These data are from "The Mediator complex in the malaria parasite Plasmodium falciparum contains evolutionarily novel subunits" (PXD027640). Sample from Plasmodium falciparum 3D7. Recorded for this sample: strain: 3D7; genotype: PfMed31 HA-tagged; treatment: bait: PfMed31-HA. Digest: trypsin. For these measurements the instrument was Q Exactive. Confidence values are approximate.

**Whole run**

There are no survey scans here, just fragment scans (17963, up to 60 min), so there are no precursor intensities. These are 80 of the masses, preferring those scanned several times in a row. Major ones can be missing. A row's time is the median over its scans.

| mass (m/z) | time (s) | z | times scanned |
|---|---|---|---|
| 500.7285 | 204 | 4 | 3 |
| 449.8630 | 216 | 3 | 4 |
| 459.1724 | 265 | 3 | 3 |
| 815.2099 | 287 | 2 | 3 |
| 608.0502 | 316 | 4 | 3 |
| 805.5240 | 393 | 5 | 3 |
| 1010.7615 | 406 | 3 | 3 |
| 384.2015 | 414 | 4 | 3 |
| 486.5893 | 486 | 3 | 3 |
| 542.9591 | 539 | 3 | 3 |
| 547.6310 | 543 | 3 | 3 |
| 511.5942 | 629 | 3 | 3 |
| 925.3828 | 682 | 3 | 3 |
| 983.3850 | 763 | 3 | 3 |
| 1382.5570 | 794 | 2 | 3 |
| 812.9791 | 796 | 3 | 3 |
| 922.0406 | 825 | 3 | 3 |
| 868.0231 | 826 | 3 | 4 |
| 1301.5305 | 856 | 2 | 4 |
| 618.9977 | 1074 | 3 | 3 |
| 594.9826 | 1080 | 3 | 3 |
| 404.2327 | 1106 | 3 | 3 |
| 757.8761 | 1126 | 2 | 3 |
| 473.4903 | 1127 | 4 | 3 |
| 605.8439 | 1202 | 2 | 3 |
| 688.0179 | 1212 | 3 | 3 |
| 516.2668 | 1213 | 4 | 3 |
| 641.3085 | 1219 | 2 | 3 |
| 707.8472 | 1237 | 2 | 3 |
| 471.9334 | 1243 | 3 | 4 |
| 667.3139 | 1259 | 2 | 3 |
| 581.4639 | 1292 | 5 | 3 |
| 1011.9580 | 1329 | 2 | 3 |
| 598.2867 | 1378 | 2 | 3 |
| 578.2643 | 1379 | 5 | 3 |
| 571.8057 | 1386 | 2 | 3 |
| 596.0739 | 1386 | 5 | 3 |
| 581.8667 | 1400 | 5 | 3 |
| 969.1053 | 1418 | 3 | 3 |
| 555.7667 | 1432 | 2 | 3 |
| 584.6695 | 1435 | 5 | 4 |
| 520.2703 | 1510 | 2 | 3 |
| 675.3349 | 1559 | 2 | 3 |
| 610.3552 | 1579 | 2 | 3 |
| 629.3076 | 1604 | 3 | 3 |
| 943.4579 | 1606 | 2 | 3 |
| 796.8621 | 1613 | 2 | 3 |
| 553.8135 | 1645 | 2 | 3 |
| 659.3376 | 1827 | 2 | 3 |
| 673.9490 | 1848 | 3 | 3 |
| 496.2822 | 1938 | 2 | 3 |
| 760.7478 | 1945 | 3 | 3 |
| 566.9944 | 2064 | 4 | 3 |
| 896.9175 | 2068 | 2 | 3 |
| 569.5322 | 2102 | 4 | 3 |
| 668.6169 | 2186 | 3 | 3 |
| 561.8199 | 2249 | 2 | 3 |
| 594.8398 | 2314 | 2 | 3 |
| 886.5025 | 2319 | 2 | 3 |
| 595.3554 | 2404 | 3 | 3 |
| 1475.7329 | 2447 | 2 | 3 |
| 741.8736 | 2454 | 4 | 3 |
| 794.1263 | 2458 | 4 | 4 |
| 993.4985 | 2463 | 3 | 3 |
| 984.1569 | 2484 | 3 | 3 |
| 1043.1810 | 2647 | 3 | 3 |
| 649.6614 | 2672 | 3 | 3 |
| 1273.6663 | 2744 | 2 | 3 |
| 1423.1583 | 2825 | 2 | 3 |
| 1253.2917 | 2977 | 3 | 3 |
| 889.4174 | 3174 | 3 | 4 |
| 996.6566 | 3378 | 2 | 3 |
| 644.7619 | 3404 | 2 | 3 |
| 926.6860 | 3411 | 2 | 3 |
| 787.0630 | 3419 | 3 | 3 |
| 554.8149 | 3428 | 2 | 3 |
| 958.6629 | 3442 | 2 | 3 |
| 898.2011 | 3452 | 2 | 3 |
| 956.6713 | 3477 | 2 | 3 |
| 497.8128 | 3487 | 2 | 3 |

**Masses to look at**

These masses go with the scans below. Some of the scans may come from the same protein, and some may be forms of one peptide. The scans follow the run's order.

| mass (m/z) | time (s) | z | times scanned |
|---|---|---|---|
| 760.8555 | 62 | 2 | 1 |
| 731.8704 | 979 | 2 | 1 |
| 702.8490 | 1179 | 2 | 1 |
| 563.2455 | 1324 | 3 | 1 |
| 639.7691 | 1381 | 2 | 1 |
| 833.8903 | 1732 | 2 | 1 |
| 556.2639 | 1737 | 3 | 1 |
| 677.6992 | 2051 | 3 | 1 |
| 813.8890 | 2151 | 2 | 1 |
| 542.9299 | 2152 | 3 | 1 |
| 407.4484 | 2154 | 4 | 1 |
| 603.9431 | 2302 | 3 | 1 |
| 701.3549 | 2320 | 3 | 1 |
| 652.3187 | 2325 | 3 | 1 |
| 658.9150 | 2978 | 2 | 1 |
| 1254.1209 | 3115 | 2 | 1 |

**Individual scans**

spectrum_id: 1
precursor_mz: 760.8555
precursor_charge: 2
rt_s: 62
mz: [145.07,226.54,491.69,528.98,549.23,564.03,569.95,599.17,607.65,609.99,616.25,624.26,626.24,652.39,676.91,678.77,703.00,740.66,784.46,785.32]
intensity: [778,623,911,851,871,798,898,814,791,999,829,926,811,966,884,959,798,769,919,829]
Likeliest peptide: no peptide assigned

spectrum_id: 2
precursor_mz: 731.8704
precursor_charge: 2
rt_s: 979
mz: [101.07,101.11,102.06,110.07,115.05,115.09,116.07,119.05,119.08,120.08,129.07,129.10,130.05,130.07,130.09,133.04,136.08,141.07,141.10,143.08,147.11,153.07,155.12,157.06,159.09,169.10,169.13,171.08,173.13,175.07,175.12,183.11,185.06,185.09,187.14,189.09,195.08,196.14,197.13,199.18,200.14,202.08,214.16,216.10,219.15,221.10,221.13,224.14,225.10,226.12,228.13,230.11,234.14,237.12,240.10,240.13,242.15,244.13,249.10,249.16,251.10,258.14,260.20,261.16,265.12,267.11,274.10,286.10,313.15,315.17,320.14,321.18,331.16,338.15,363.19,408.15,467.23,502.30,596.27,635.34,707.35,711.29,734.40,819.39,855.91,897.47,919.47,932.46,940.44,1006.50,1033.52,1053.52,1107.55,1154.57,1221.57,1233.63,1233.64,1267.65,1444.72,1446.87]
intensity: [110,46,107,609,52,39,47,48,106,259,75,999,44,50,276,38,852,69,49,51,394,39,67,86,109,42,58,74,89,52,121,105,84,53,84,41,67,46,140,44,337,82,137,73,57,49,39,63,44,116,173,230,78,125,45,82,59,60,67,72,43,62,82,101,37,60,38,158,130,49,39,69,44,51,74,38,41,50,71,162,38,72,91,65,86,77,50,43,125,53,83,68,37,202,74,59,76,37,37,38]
Likeliest peptide: QLNTSSC[Carbamidomethyl]NANILK
Reliability: 80%
Fragment assignments:
  101.07 a1
  101.11 imm K
  129.10 y1-H2O
  130.09 y1-NH3
  133.04 imm C(cam)
  147.11 y1
  214.16 a2
  224.14 b2-H2O
  242.15 b2
  260.20 y2
  919.47 y8
  1006.50 y9
  1107.55 y10

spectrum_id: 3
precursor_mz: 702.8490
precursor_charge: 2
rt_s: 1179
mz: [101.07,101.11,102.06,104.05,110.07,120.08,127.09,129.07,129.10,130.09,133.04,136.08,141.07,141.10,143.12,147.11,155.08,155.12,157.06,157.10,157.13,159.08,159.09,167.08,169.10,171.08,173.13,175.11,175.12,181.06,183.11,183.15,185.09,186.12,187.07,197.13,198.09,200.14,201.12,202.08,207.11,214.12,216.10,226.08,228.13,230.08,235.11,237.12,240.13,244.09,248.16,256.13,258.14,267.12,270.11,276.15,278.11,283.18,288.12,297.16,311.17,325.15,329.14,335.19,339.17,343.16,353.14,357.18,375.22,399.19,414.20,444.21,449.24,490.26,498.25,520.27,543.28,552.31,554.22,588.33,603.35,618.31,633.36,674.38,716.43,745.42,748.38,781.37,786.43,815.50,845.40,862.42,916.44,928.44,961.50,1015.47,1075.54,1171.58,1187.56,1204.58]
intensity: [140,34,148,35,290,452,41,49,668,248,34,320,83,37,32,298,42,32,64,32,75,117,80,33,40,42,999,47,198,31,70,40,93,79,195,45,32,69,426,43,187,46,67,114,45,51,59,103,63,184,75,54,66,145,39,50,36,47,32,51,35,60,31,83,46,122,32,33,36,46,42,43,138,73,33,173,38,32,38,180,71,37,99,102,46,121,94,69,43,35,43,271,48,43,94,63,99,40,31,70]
Likeliest peptide: SLENVNDLANSTK
Reliability: 99%
Protein: Plasmodium RESA N-terminal domain-containing protein (PF3D7_1476300, Q8IK74)
Fragment assignments:
  101.11 imm K
  102.06 imm E
  129.10 y1-H2O
  130.09 y1-NH3
  147.11 y1
  173.13 a2
  183.11 b2-H2O
  201.12 b2
  248.16 y2
  325.15 internal ENV-H2O
  329.14 internal VND
  335.19 y3
  339.17 internal LEN-H2O
  343.16 internal ENV
  357.18 internal LEN
  414.20 internal NDLA
  444.21 b4
  449.24 y4
  520.27 y5
  543.28 b5
  633.36 y6
  748.38 y7
  845.40 y8-NH3
  862.42 y8
  961.50 y9
  1075.54 y10
  1187.56 y11-NH3
  1204.58 y11

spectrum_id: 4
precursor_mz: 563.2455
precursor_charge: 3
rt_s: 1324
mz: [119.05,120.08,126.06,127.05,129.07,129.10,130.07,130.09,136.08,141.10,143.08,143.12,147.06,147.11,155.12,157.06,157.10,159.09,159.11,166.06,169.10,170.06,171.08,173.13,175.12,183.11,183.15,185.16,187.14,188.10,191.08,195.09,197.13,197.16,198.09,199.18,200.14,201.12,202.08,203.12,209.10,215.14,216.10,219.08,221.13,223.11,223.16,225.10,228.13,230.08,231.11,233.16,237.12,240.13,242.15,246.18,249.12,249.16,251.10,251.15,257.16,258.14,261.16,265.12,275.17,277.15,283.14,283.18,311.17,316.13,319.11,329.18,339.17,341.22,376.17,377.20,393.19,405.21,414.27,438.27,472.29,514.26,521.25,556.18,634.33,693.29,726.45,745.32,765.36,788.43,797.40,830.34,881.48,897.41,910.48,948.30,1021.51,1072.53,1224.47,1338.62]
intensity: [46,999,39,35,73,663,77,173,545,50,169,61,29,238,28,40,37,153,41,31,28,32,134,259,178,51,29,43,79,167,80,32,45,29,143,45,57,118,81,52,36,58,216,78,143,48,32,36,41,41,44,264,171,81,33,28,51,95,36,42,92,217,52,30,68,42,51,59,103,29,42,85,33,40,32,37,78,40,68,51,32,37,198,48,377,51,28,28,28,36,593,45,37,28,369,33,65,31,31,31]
Likeliest peptide: no confident match

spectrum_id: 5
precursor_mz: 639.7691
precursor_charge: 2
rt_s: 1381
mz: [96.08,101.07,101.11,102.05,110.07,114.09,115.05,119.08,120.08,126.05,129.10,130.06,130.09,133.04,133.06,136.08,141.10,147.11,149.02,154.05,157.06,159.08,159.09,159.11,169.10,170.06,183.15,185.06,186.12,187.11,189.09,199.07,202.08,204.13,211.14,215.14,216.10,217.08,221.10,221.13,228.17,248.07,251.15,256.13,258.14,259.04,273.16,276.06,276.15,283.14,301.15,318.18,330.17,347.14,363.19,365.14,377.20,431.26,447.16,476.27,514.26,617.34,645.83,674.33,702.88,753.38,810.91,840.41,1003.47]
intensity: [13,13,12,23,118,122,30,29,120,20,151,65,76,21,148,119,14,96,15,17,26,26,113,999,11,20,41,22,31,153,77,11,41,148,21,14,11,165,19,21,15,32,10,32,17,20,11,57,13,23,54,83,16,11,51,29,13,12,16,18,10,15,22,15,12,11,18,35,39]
Likeliest peptide: DC[Carbamidomethyl]YSNYLSEK
Reliability: 90%
Protein: Plasmodium RESA N-terminal domain-containing protein (PF3D7_1476300, Q8IK74)
Fragment assignments:
  101.11 imm K
  102.05 imm E
  129.10 y1-H2O
  130.09 y1-NH3
  133.04 imm C(cam)
  136.08 imm Y
  147.11 y1
  248.07 a2
  258.14 y2-H2O
  276.06 b2
  276.15 y2
  363.19 y3
  476.27 y4
  753.38 y6
  840.41 y7
  1003.47 y8

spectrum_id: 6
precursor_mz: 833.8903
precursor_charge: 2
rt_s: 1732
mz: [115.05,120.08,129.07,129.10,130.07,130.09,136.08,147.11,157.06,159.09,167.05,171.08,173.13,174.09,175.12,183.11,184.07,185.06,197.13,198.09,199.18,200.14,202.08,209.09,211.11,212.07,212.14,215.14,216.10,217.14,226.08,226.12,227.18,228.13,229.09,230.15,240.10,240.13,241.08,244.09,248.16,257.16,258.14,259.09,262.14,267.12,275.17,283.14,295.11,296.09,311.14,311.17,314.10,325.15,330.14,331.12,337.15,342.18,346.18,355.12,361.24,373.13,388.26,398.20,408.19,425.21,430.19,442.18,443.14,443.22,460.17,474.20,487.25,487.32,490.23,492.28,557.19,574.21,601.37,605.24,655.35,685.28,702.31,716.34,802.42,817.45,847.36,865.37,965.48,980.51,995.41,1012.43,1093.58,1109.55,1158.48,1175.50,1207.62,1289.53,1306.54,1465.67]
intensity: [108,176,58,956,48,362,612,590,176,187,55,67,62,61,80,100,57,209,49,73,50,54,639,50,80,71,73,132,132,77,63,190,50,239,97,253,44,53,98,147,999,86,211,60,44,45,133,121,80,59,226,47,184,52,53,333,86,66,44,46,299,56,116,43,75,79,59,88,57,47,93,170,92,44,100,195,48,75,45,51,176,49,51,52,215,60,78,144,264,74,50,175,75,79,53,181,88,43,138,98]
Likeliest peptide: SNEENKYFYMITK
Reliability: 99%
Protein: Plasmodium RESA N-terminal domain-containing protein (PF3D7_1476300, Q8IK74)
Fragment assignments:
  120.08 imm F
  129.10 y1-H2O
  130.09 y1-NH3
  136.08 imm Y
  147.11 y1
  174.09 a2
  184.07 b2-H2O
  185.06 b2-NH3
  197.13 internal IT-H2O
  202.08 b2
  215.14 internal IT
  216.10 internal NE-CO
  226.08 internal NE-H2O
  230.15 y2-H2O
  241.08 internal EE-H2O
  244.09 internal NE
  248.16 y2
  259.09 internal EE
  267.12 internal YM-CO
  283.14 internal YF-CO
  295.11 internal YM
  311.14 internal YF
  314.10 b3-NH3
  331.12 b3
  346.18 internal MIT
  355.12 internal NEE-H2O
  361.24 y3
  373.13 internal NEE
  442.18 internal FYM
  443.14 b4-NH3
  460.17 b4
  474.20 internal YFY
  492.28 y4
  557.19 b5-NH3
  574.21 b5
  605.24 internal YFYM
  655.35 y5
  685.28 b6-NH3
  702.31 b6
  802.42 y6
  847.36 b7-H2O
  865.37 b7
  965.48 y7
  995.41 b8-NH3
  1012.43 b8
  1093.58 y8
  1158.48 b9-NH3
  1175.50 b9
  1207.62 y9
  1306.54 b10

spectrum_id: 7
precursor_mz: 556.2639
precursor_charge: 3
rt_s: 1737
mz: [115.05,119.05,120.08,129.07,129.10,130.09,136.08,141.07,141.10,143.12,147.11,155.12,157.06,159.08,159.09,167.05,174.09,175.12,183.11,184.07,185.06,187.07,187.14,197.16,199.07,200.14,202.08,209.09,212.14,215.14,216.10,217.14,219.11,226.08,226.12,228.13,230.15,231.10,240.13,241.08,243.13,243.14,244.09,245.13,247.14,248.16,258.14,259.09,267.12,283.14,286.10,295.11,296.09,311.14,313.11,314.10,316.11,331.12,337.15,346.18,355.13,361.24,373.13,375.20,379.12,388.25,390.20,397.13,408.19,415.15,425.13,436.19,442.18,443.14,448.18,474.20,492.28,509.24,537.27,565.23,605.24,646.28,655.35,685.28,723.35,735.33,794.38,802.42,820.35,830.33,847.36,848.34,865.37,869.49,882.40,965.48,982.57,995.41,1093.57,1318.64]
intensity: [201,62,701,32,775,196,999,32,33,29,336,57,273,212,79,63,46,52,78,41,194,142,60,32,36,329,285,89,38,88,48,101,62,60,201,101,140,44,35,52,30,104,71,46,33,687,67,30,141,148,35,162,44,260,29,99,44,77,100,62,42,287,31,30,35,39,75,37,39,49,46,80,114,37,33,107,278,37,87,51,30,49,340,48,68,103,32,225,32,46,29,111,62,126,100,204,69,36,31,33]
The same neutral mass as scan 6, in a different charge state and at about the same time. Shared peaks include scan 6's y1, y2, y3, y4, y5, y6, y7 and y8.
Likeliest peptide: SNEENKYFYMITK
Reliability: 99%
Protein: Plasmodium RESA N-terminal domain-containing protein (PF3D7_1476300, Q8IK74)
Fragment assignments:
  120.08 imm F
  129.10 y1-H2O
  130.09 y1-NH3
  136.08 imm Y
  147.11 y1
  174.09 a2
  184.07 b2-H2O
  185.06 b2-NH3
  187.14 internal IT-CO
  202.08 b2
  215.14 internal IT
  216.10 internal NE-CO
  217.14 internal MI-CO
  226.08 internal NE-H2O
  230.15 y2-H2O
  231.10 internal EE-CO
  241.08 internal EE-H2O
  243.14 internal NK
  244.09 internal NE
  245.13 internal MI
  248.16 y2
  259.09 internal EE
  267.12 internal YM-CO
  283.14 internal YF-CO
  295.11 internal YM
  311.14 internal YF
  313.11 b3-H2O
  314.10 b3-NH3
  331.12 b3
  346.18 internal MIT
  355.13 internal NEE-H2O
  361.24 y3
  373.13 internal NEE
  408.19 internal YMI
  442.18 internal FYM
  443.14 b4-NH3
  474.20 internal YFY
  492.28 y4
  509.24 internal YMIT
  605.24 internal YFYM
  655.35 y5
  685.28 b6-NH3
  802.42 y6
  847.36 b7-H2O
  848.34 b7-NH3
  865.37 b7
  965.48 y7
  995.41 b8-NH3
  1093.57 y8
  1318.64 y10-H2O

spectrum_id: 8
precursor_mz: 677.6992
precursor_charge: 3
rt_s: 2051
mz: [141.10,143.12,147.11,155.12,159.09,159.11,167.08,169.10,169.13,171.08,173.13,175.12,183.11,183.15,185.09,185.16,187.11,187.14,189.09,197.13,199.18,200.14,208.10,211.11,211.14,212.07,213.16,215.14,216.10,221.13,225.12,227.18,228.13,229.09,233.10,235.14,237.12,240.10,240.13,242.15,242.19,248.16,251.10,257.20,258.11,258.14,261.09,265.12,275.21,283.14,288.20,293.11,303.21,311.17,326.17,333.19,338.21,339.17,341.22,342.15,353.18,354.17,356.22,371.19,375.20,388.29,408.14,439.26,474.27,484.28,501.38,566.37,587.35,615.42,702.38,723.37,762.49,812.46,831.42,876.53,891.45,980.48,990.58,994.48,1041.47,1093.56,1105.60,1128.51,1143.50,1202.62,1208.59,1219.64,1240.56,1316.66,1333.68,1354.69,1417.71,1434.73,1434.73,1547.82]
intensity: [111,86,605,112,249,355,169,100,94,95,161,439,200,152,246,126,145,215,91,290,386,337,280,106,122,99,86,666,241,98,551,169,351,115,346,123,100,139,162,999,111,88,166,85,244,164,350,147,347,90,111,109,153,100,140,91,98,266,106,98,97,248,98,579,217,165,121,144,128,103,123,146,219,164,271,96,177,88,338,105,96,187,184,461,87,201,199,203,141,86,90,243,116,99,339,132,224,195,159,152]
Likeliest peptide: LQEILTNNDNNFNLLKK
Reliability: 99%
Protein: Plasmodium RESA N-terminal domain-containing protein (PF3D7_1476300, Q8IK74)
Fragment assignments:
  147.11 y1
  225.12 b2-NH3
  242.15 b2
  257.20 y2-H2O
  275.21 y2
  338.21 internal EIL-H2O
  341.22 internal NLL
  353.18 b3-H2O
  354.17 b3-NH3
  356.22 internal EIL
  371.19 b3
  375.20 internal FNL
  388.29 y3
  484.28 b4
  501.38 y4
  615.42 y5
  762.49 y6
  876.53 y7
  1105.60 y9
  1202.62 y10-NH3
  1219.64 y10
  1316.66 y11-NH3
  1333.68 y11
  1417.71 y12-NH3
  1434.73 y12
  1547.82 y13

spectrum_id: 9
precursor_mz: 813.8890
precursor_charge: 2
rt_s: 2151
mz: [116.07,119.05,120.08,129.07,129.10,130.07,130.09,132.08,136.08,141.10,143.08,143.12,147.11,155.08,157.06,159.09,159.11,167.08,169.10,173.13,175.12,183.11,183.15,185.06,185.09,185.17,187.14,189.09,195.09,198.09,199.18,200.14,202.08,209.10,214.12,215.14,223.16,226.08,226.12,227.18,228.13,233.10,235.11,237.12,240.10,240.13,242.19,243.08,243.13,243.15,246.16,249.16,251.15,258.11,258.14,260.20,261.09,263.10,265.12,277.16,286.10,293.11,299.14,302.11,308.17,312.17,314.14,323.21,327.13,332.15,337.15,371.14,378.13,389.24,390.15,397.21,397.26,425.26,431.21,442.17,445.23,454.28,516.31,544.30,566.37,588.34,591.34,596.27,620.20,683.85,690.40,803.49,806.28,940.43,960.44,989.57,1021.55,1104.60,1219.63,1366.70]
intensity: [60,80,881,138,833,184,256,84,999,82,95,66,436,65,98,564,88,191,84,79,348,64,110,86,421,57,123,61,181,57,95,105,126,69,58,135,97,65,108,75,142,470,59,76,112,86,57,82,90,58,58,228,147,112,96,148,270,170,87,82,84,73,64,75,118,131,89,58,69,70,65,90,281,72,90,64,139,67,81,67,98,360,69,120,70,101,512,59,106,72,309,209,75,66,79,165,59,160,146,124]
Likeliest peptide: EMFDDWLVHGHIK
Reliability: 99%
Protein: Plasmodium RESA N-terminal domain-containing protein (PF3D7_1476300, Q8IK74)
Fragment assignments:
  120.08 imm F
  129.10 y1-H2O
  130.09 y1-NH3
  147.11 y1
  159.09 imm W
  233.10 a2
  242.19 y2-H2O
  243.08 b2-H2O
  260.20 y2
  261.09 b2
  308.17 internal GHI
  332.15 internal HGH
  378.13 internal FDD
  390.15 b3-H2O
  397.26 y3
  431.21 internal VHGH
  445.23 internal HGHI
  454.28 y4
  591.34 y5
  620.20 b5-H2O
  683.85 y11²⁺
  690.40 y6
  803.49 y7
  806.28 b6-H2O
  989.57 y8
  1104.60 y9
  1219.63 y10
  1366.70 y11

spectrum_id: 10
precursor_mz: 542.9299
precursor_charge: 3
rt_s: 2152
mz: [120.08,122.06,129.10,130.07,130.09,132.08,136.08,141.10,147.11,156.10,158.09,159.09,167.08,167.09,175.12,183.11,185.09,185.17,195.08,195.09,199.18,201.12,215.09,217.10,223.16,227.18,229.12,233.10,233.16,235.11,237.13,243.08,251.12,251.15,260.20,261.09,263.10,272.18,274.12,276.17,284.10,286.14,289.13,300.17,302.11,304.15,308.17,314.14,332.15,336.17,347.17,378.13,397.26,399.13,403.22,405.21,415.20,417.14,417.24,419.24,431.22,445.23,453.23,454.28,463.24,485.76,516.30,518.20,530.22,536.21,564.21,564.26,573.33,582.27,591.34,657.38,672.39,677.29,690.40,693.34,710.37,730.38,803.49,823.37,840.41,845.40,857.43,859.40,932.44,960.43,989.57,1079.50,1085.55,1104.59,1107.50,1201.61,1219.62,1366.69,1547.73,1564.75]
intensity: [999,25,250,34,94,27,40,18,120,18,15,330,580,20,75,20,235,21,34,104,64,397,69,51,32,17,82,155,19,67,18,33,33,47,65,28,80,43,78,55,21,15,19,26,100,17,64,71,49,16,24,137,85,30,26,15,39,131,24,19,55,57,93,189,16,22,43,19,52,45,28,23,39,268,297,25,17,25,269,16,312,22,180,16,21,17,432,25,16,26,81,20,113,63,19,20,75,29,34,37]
The same neutral mass as scan 9, at another charge and at about the same time. Recurring here: that scan's y4, y5, y6, y7, y8, y9, y10 and y11.
Likeliest peptide: EMFDDWLVHGHIK
Reliability: 99%
Protein: Plasmodium RESA N-terminal domain-containing protein (PF3D7_1476300, Q8IK74)
Fragment assignments:
  120.08 imm F
  129.10 y1-H2O
  130.09 y1-NH3
  147.11 y1
  159.09 imm W
  233.10 a2
  243.08 b2-H2O
  260.20 y2
  261.09 b2
  308.17 internal GHI
  332.15 internal HGH
  378.13 internal FDD
  397.26 y3
  415.20 internal DWL
  417.14 internal DDW
  431.22 internal VHGH
  445.23 internal HGHI
  454.28 y4
  530.22 internal DDWL
  564.21 internal FDDW
  591.34 y5
  690.40 y6
  803.49 y7
  989.57 y8
  1104.59 y9
  1201.61 y10-H2O
  1219.62 y10
  1366.69 y11
Probable co-eluting peptide: DIFKEFMR (2+), giving y1 175.12, b2 229.12, y3 453.23, y4 582.27, y5 710.37, y6 857.43

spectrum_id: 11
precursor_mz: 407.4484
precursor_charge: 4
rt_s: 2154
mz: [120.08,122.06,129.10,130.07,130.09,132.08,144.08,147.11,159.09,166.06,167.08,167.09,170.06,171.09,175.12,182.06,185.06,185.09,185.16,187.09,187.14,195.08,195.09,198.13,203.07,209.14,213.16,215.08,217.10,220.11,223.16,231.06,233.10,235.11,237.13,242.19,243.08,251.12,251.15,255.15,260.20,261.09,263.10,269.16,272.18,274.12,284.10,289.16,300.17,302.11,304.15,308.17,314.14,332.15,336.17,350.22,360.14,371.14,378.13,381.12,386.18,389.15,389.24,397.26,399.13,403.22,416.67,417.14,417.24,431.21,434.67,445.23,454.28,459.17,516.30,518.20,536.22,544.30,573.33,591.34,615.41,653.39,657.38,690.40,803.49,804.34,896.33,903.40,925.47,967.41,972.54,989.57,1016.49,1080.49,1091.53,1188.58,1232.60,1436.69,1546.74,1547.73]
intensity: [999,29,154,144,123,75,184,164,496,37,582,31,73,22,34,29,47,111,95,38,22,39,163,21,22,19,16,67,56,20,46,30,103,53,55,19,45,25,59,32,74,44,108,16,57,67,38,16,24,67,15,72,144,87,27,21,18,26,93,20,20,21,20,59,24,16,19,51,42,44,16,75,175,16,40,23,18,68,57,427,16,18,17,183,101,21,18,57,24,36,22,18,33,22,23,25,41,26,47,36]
The same neutral mass as scan 9, in a different charge state and at about the same time. The peaks in common include that scan's y1, y2, y3, y4, y5, y6, y7 and y8.
Likeliest peptide: EMFDDWLVHGHIK
Reliability: 99%
Protein: Plasmodium RESA N-terminal domain-containing protein (PF3D7_1476300, Q8IK74)
Fragment assignments:
  120.08 imm F
  129.10 y1-H2O
  130.09 y1-NH3
  147.11 y1
  159.09 imm W
  167.09 internal HG-CO
  185.16 internal LV-CO
  195.09 internal HG
  203.07 internal DD-CO
  209.14 internal VH-CO
  213.16 internal LV
  223.16 internal HI-CO
  231.06 internal DD
  233.10 a2
  235.11 internal FD-CO
  237.13 internal VH
  242.19 y2-H2O
  243.08 b2-H2O
  251.15 internal HI
  260.20 y2
  261.09 b2
  263.10 internal FD
  272.18 internal WL-CO
  274.12 internal DW-CO
  300.17 internal WL
  302.11 internal DW
  308.17 internal GHI
  332.15 internal HGH
  350.22 internal LVH
  378.13 internal FDD
  397.26 y3
  417.14 internal DDW
  431.21 internal VHGH
  445.23 internal HGHI
  454.28 y4
  591.34 y5
  690.40 y6
  803.49 y7
  972.54 y8-NH3
  989.57 y8

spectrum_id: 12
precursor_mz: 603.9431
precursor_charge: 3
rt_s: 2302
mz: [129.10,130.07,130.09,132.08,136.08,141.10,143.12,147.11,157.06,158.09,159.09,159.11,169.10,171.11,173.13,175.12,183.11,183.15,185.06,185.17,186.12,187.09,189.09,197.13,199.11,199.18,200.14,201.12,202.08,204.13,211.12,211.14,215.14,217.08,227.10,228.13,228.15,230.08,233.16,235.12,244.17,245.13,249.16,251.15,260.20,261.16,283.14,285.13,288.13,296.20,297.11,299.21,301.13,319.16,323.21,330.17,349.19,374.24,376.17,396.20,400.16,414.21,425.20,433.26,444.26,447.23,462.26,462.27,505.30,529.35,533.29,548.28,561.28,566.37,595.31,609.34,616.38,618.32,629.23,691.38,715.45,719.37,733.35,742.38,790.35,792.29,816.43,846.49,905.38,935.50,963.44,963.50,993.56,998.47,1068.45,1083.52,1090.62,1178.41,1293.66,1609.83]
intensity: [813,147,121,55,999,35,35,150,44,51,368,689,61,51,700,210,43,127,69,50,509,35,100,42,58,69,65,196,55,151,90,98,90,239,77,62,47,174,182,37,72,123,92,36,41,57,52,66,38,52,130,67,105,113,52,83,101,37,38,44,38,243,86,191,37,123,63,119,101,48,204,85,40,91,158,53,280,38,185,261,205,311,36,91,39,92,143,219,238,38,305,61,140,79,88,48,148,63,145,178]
Likeliest peptide: IYHFDNDYFIGKYD
Reliability: 99%
Protein: Eukaryotic translation initiation factor 3 subunit I (PF3D7_0716800, Q8IBT2)
Fragment assignments:
  136.08 imm Y
  249.16 a2
  297.11 y2
  396.20 b3-H2O
  414.21 b3
  425.20 y3
  561.28 b4
  595.31 y5
  742.38 y6
  790.35 b6
  905.38 b7
  1068.45 b8

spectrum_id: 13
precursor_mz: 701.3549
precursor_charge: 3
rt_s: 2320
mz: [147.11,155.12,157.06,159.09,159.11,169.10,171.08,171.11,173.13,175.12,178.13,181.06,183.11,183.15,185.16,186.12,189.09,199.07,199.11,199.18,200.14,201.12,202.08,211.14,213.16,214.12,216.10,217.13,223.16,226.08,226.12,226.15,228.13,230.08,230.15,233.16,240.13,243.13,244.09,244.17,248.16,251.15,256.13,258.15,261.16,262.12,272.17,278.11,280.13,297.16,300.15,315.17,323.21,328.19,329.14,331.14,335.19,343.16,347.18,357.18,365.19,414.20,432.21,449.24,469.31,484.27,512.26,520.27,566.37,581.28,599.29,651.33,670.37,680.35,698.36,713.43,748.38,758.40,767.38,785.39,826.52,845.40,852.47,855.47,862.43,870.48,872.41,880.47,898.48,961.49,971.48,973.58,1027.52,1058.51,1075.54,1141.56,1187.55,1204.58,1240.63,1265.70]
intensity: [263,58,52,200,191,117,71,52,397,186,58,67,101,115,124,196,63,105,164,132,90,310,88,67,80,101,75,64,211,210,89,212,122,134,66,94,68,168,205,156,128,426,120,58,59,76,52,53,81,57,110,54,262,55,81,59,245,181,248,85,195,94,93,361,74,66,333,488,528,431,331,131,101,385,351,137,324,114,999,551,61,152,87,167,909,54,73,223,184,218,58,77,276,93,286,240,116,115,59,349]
Relative to scan 3, the neutral mass is about 697.36 Da heavier. Recurring here: that scan's y3, y4, y5, y7, y8, y9, y10 and y11. Moved by the same mass: that scan's b2 to 898.48 (b8 here), b4 to 1141.56 (b10 here), b5 to 1240.63 (b11 here).
Likeliest peptide: HLNFSVSLENVNDLANSTK
Reliability: 99%
Protein: Plasmodium RESA N-terminal domain-containing protein (PF3D7_1476300, Q8IK74)
Fragment assignments:
  147.11 y1
  171.08 internal ST-H2O
  173.13 internal SL-CO
  183.11 internal SL-H2O
  186.12 internal NV-CO
  189.09 internal ST
  200.14 internal LN-CO
  201.12 internal SL
  202.08 internal NS
  214.12 internal NV
  216.10 internal EN-CO
  223.16 a2
  226.08 internal EN-H2O
  228.13 internal LN
  230.08 internal ND
  230.15 y2-H2O
  243.13 internal LE
  244.09 internal EN
  248.16 y2
  251.15 b2
  262.12 internal NF
  300.15 b5²⁺
  329.14 internal VND
  335.19 y3
  343.16 internal ENV
  347.18 b3-H2O
  357.18 internal LEN
  365.19 b3
  414.20 internal NDLA
  432.21 y4-NH3
  449.24 y4
  484.27 a4
  512.26 b4
  520.27 y5
  581.28 b5-H2O
  599.29 b5
  670.37 a6
  680.35 b6-H2O
  698.36 b6
  748.38 y7
  767.38 b7-H2O
  785.39 b7
  845.40 y8-NH3
  862.43 y8
  870.48 a8
  880.47 b8-H2O
  898.48 b8
  961.49 y9
  1027.52 b9
  1058.51 y10-NH3
  1075.54 y10
  1141.56 b10
  1187.55 y11-NH3
  1204.58 y11
  1240.63 b11

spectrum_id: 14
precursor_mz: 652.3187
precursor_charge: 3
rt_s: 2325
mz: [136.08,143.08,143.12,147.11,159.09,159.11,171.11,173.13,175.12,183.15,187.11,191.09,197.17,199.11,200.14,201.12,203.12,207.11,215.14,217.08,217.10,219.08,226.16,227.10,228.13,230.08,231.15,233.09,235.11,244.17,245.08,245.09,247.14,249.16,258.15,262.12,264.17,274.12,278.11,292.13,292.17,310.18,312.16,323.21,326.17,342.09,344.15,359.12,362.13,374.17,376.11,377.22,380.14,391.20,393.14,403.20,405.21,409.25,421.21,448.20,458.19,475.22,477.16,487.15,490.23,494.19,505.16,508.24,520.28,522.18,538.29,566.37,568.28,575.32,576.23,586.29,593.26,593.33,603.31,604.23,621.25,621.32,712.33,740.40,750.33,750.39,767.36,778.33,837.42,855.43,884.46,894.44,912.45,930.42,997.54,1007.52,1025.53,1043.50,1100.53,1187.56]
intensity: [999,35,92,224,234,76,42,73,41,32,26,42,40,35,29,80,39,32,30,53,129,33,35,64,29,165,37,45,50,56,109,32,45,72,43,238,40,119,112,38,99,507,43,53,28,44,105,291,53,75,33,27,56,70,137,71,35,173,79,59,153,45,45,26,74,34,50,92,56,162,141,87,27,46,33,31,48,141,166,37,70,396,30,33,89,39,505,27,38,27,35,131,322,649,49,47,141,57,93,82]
Likeliest peptide: KYESIFSGLYNDEVYK
Reliability: 99%
Protein: Plasmodium RESA N-terminal domain-containing protein (PF3D7_1476300, Q8IK74)
Fragment assignments:
  136.08 imm Y
  143.12 internal GL-CO
  147.11 y1
  171.11 internal GL
  173.13 internal SI-CO
  201.12 internal SI
  207.11 internal FS-CO
  217.08 internal ES
  217.10 internal FS-H2O
  230.08 internal ND
  235.11 internal FS
  245.08 internal DE
  258.15 internal SGL
  264.17 a2
  274.12 internal FSG-H2O
  278.11 internal YN
  292.13 internal FSG
  292.17 b2
  310.18 y2
  344.15 internal DEV
  359.12 internal NDE
  362.13 internal YES-H2O
  380.14 internal YES
  391.20 internal LYN
  393.14 internal YND
  403.20 b3-H2O
  405.21 internal IFSG
  409.25 y3
  421.21 b3
  458.19 internal NDEV
  490.23 b4-H2O
  508.24 b4
  520.28 y4-H2O
  522.18 internal YNDE
  538.29 y4
  586.29 b10-NH3²⁺
  593.33 a5
  603.31 b5-H2O
  621.32 b5
  750.33 y6-NH3
  767.36 y6
  837.42 b7-H2O
  855.43 b7
  884.46 a8
  894.44 b8-H2O
  912.45 b8
  930.42 y7
  997.54 a9
  1007.52 b9-H2O
  1025.53 b9
  1043.50 y8
  1100.53 y9
  1187.56 y10

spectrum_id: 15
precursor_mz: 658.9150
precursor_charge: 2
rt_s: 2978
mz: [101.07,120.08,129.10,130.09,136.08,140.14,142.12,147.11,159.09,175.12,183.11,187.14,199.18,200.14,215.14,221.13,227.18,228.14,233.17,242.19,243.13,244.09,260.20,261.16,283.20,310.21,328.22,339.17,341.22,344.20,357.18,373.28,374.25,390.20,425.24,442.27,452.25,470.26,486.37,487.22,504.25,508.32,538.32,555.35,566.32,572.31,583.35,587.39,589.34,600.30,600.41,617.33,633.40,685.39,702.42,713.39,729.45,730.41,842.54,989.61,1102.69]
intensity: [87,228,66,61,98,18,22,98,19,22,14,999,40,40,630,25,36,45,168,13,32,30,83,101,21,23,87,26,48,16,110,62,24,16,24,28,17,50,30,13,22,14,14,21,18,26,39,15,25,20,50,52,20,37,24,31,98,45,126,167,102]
Likeliest peptide: TLLFLENLLLK
Reliability: 99%
Protein: 60S ribosomal export protein NMD3, putative (PF3D7_0729300, Q8IBG6)
Fragment assignments:
  120.08 imm F
  129.10 y1-H2O
  130.09 y1-NH3
  147.11 y1
  187.14 a2
  199.18 internal LL-CO
  200.14 internal NL-CO
  215.14 b2
  227.18 internal LL
  228.14 internal NL
  233.17 internal LF-CO
  242.19 y2-H2O
  243.13 internal LE
  244.09 internal EN
  260.20 y2
  261.16 internal LF
  310.21 b3-H2O
  328.22 b3
  339.17 internal LEN-H2O
  341.22 internal NLL
  357.18 internal LEN
  373.28 y3
  374.25 internal LLF
  390.20 internal FLE
  470.26 internal LENL
  486.37 y4
  504.25 internal FLEN
  600.41 y5
  729.45 y6
  842.54 y7
  989.61 y8
  1102.69 y9

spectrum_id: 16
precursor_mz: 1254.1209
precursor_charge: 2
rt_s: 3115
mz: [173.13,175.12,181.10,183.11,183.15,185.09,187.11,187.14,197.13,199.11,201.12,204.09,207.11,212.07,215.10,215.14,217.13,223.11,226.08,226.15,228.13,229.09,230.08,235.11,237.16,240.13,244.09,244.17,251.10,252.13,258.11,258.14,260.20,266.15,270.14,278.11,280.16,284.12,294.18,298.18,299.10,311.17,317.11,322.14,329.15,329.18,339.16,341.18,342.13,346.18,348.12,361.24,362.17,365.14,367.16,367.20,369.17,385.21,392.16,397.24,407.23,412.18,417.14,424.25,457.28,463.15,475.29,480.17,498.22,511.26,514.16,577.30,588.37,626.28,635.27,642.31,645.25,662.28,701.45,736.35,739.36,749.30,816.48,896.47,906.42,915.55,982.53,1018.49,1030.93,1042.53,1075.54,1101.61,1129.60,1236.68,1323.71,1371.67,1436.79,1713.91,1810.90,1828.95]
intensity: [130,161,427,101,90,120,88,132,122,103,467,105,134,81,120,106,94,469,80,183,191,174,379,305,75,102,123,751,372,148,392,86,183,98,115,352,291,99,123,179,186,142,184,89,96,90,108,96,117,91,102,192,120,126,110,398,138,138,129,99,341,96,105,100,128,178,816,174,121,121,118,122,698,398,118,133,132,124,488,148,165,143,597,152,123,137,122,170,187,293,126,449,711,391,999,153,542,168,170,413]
Likeliest peptide: SYNDSLNNYLSSSFVDILNTLK
Reliability: 99%
Protein: 60S ribosomal export protein NMD3, putative (PF3D7_0729300, Q8IBG6)
Fragment assignments:
  223.11 a2
  251.10 b2
  260.20 y2
  299.10 internal NDS-H2O
  311.17 internal LNT-H2O
  317.11 internal NDS
  322.14 internal SSF
  329.18 internal LNT
  348.12 b3-NH3
  361.24 y3
  362.17 internal FVD
  365.14 b3
  392.16 internal NNY
  457.28 y4-H2O
  463.15 b4-NH3
  475.29 y4
  480.17 b4
  588.37 y5
  662.28 b6-H2O
  701.45 y6
  816.48 y7
  915.55 y8
  1236.68 y11
  1323.71 y12
  1436.79 y13
  1713.91 y15

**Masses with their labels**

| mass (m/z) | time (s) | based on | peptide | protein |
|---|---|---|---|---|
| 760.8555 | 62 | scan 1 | unassigned | - |
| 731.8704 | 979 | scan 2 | QLNTSSC[Carbamidomethyl]NANILK (uncertain) | - |
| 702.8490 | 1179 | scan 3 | SLENVNDLANSTK | Plasmodium RESA N-terminal domain-containing protein (Q8IK74) |
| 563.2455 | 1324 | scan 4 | unassigned | - |
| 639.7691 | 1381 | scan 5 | DC[Carbamidomethyl]YSNYLSEK | Plasmodium RESA N-terminal domain-containing protein (Q8IK74) |
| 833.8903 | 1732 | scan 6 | SNEENKYFYMITK | Plasmodium RESA N-terminal domain-containing protein (Q8IK74) |
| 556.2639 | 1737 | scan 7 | SNEENKYFYMITK | Plasmodium RESA N-terminal domain-containing protein (Q8IK74) |
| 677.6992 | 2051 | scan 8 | LQEILTNNDNNFNLLKK | Plasmodium RESA N-terminal domain-containing protein (Q8IK74) |
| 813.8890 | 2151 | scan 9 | EMFDDWLVHGHIK | Plasmodium RESA N-terminal domain-containing protein (Q8IK74) |
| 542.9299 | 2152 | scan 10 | EMFDDWLVHGHIK | Plasmodium RESA N-terminal domain-containing protein (Q8IK74) |
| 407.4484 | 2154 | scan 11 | EMFDDWLVHGHIK | Plasmodium RESA N-terminal domain-containing protein (Q8IK74) |
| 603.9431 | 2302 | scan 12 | IYHFDNDYFIGKYD | Eukaryotic translation initiation factor 3 subunit I (Q8IBT2) |
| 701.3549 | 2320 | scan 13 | HLNFSVSLENVNDLANSTK | Plasmodium RESA N-terminal domain-containing protein (Q8IK74) |
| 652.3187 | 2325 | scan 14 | KYESIFSGLYNDEVYK | Plasmodium RESA N-terminal domain-containing protein (Q8IK74) |
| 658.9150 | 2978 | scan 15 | TLLFLENLLLK | 60S ribosomal export protein NMD3, putative (Q8IBG6) |
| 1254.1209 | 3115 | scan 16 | SYNDSLNNYLSSSFVDILNTLK | 60S ribosomal export protein NMD3, putative (Q8IBG6) |

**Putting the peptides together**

- Scans 3, 5, 6, 7, 8, 9, 10, 11, 13 and 14: 7 peptides of Plasmodium RESA N-terminal domain-containing protein (PF3D7_1476300, Q8IK74). These scans cover residues 67-85, 92-123, 173-185, 210-219 and 228-240 of its 572 residues.
- Scans 15 and 16: 2 peptides of 60S ribosomal export protein NMD3, putative (PF3D7_0729300, Q8IBG6). These scans cover residues 262-283 and 473-483 of its 888 residues.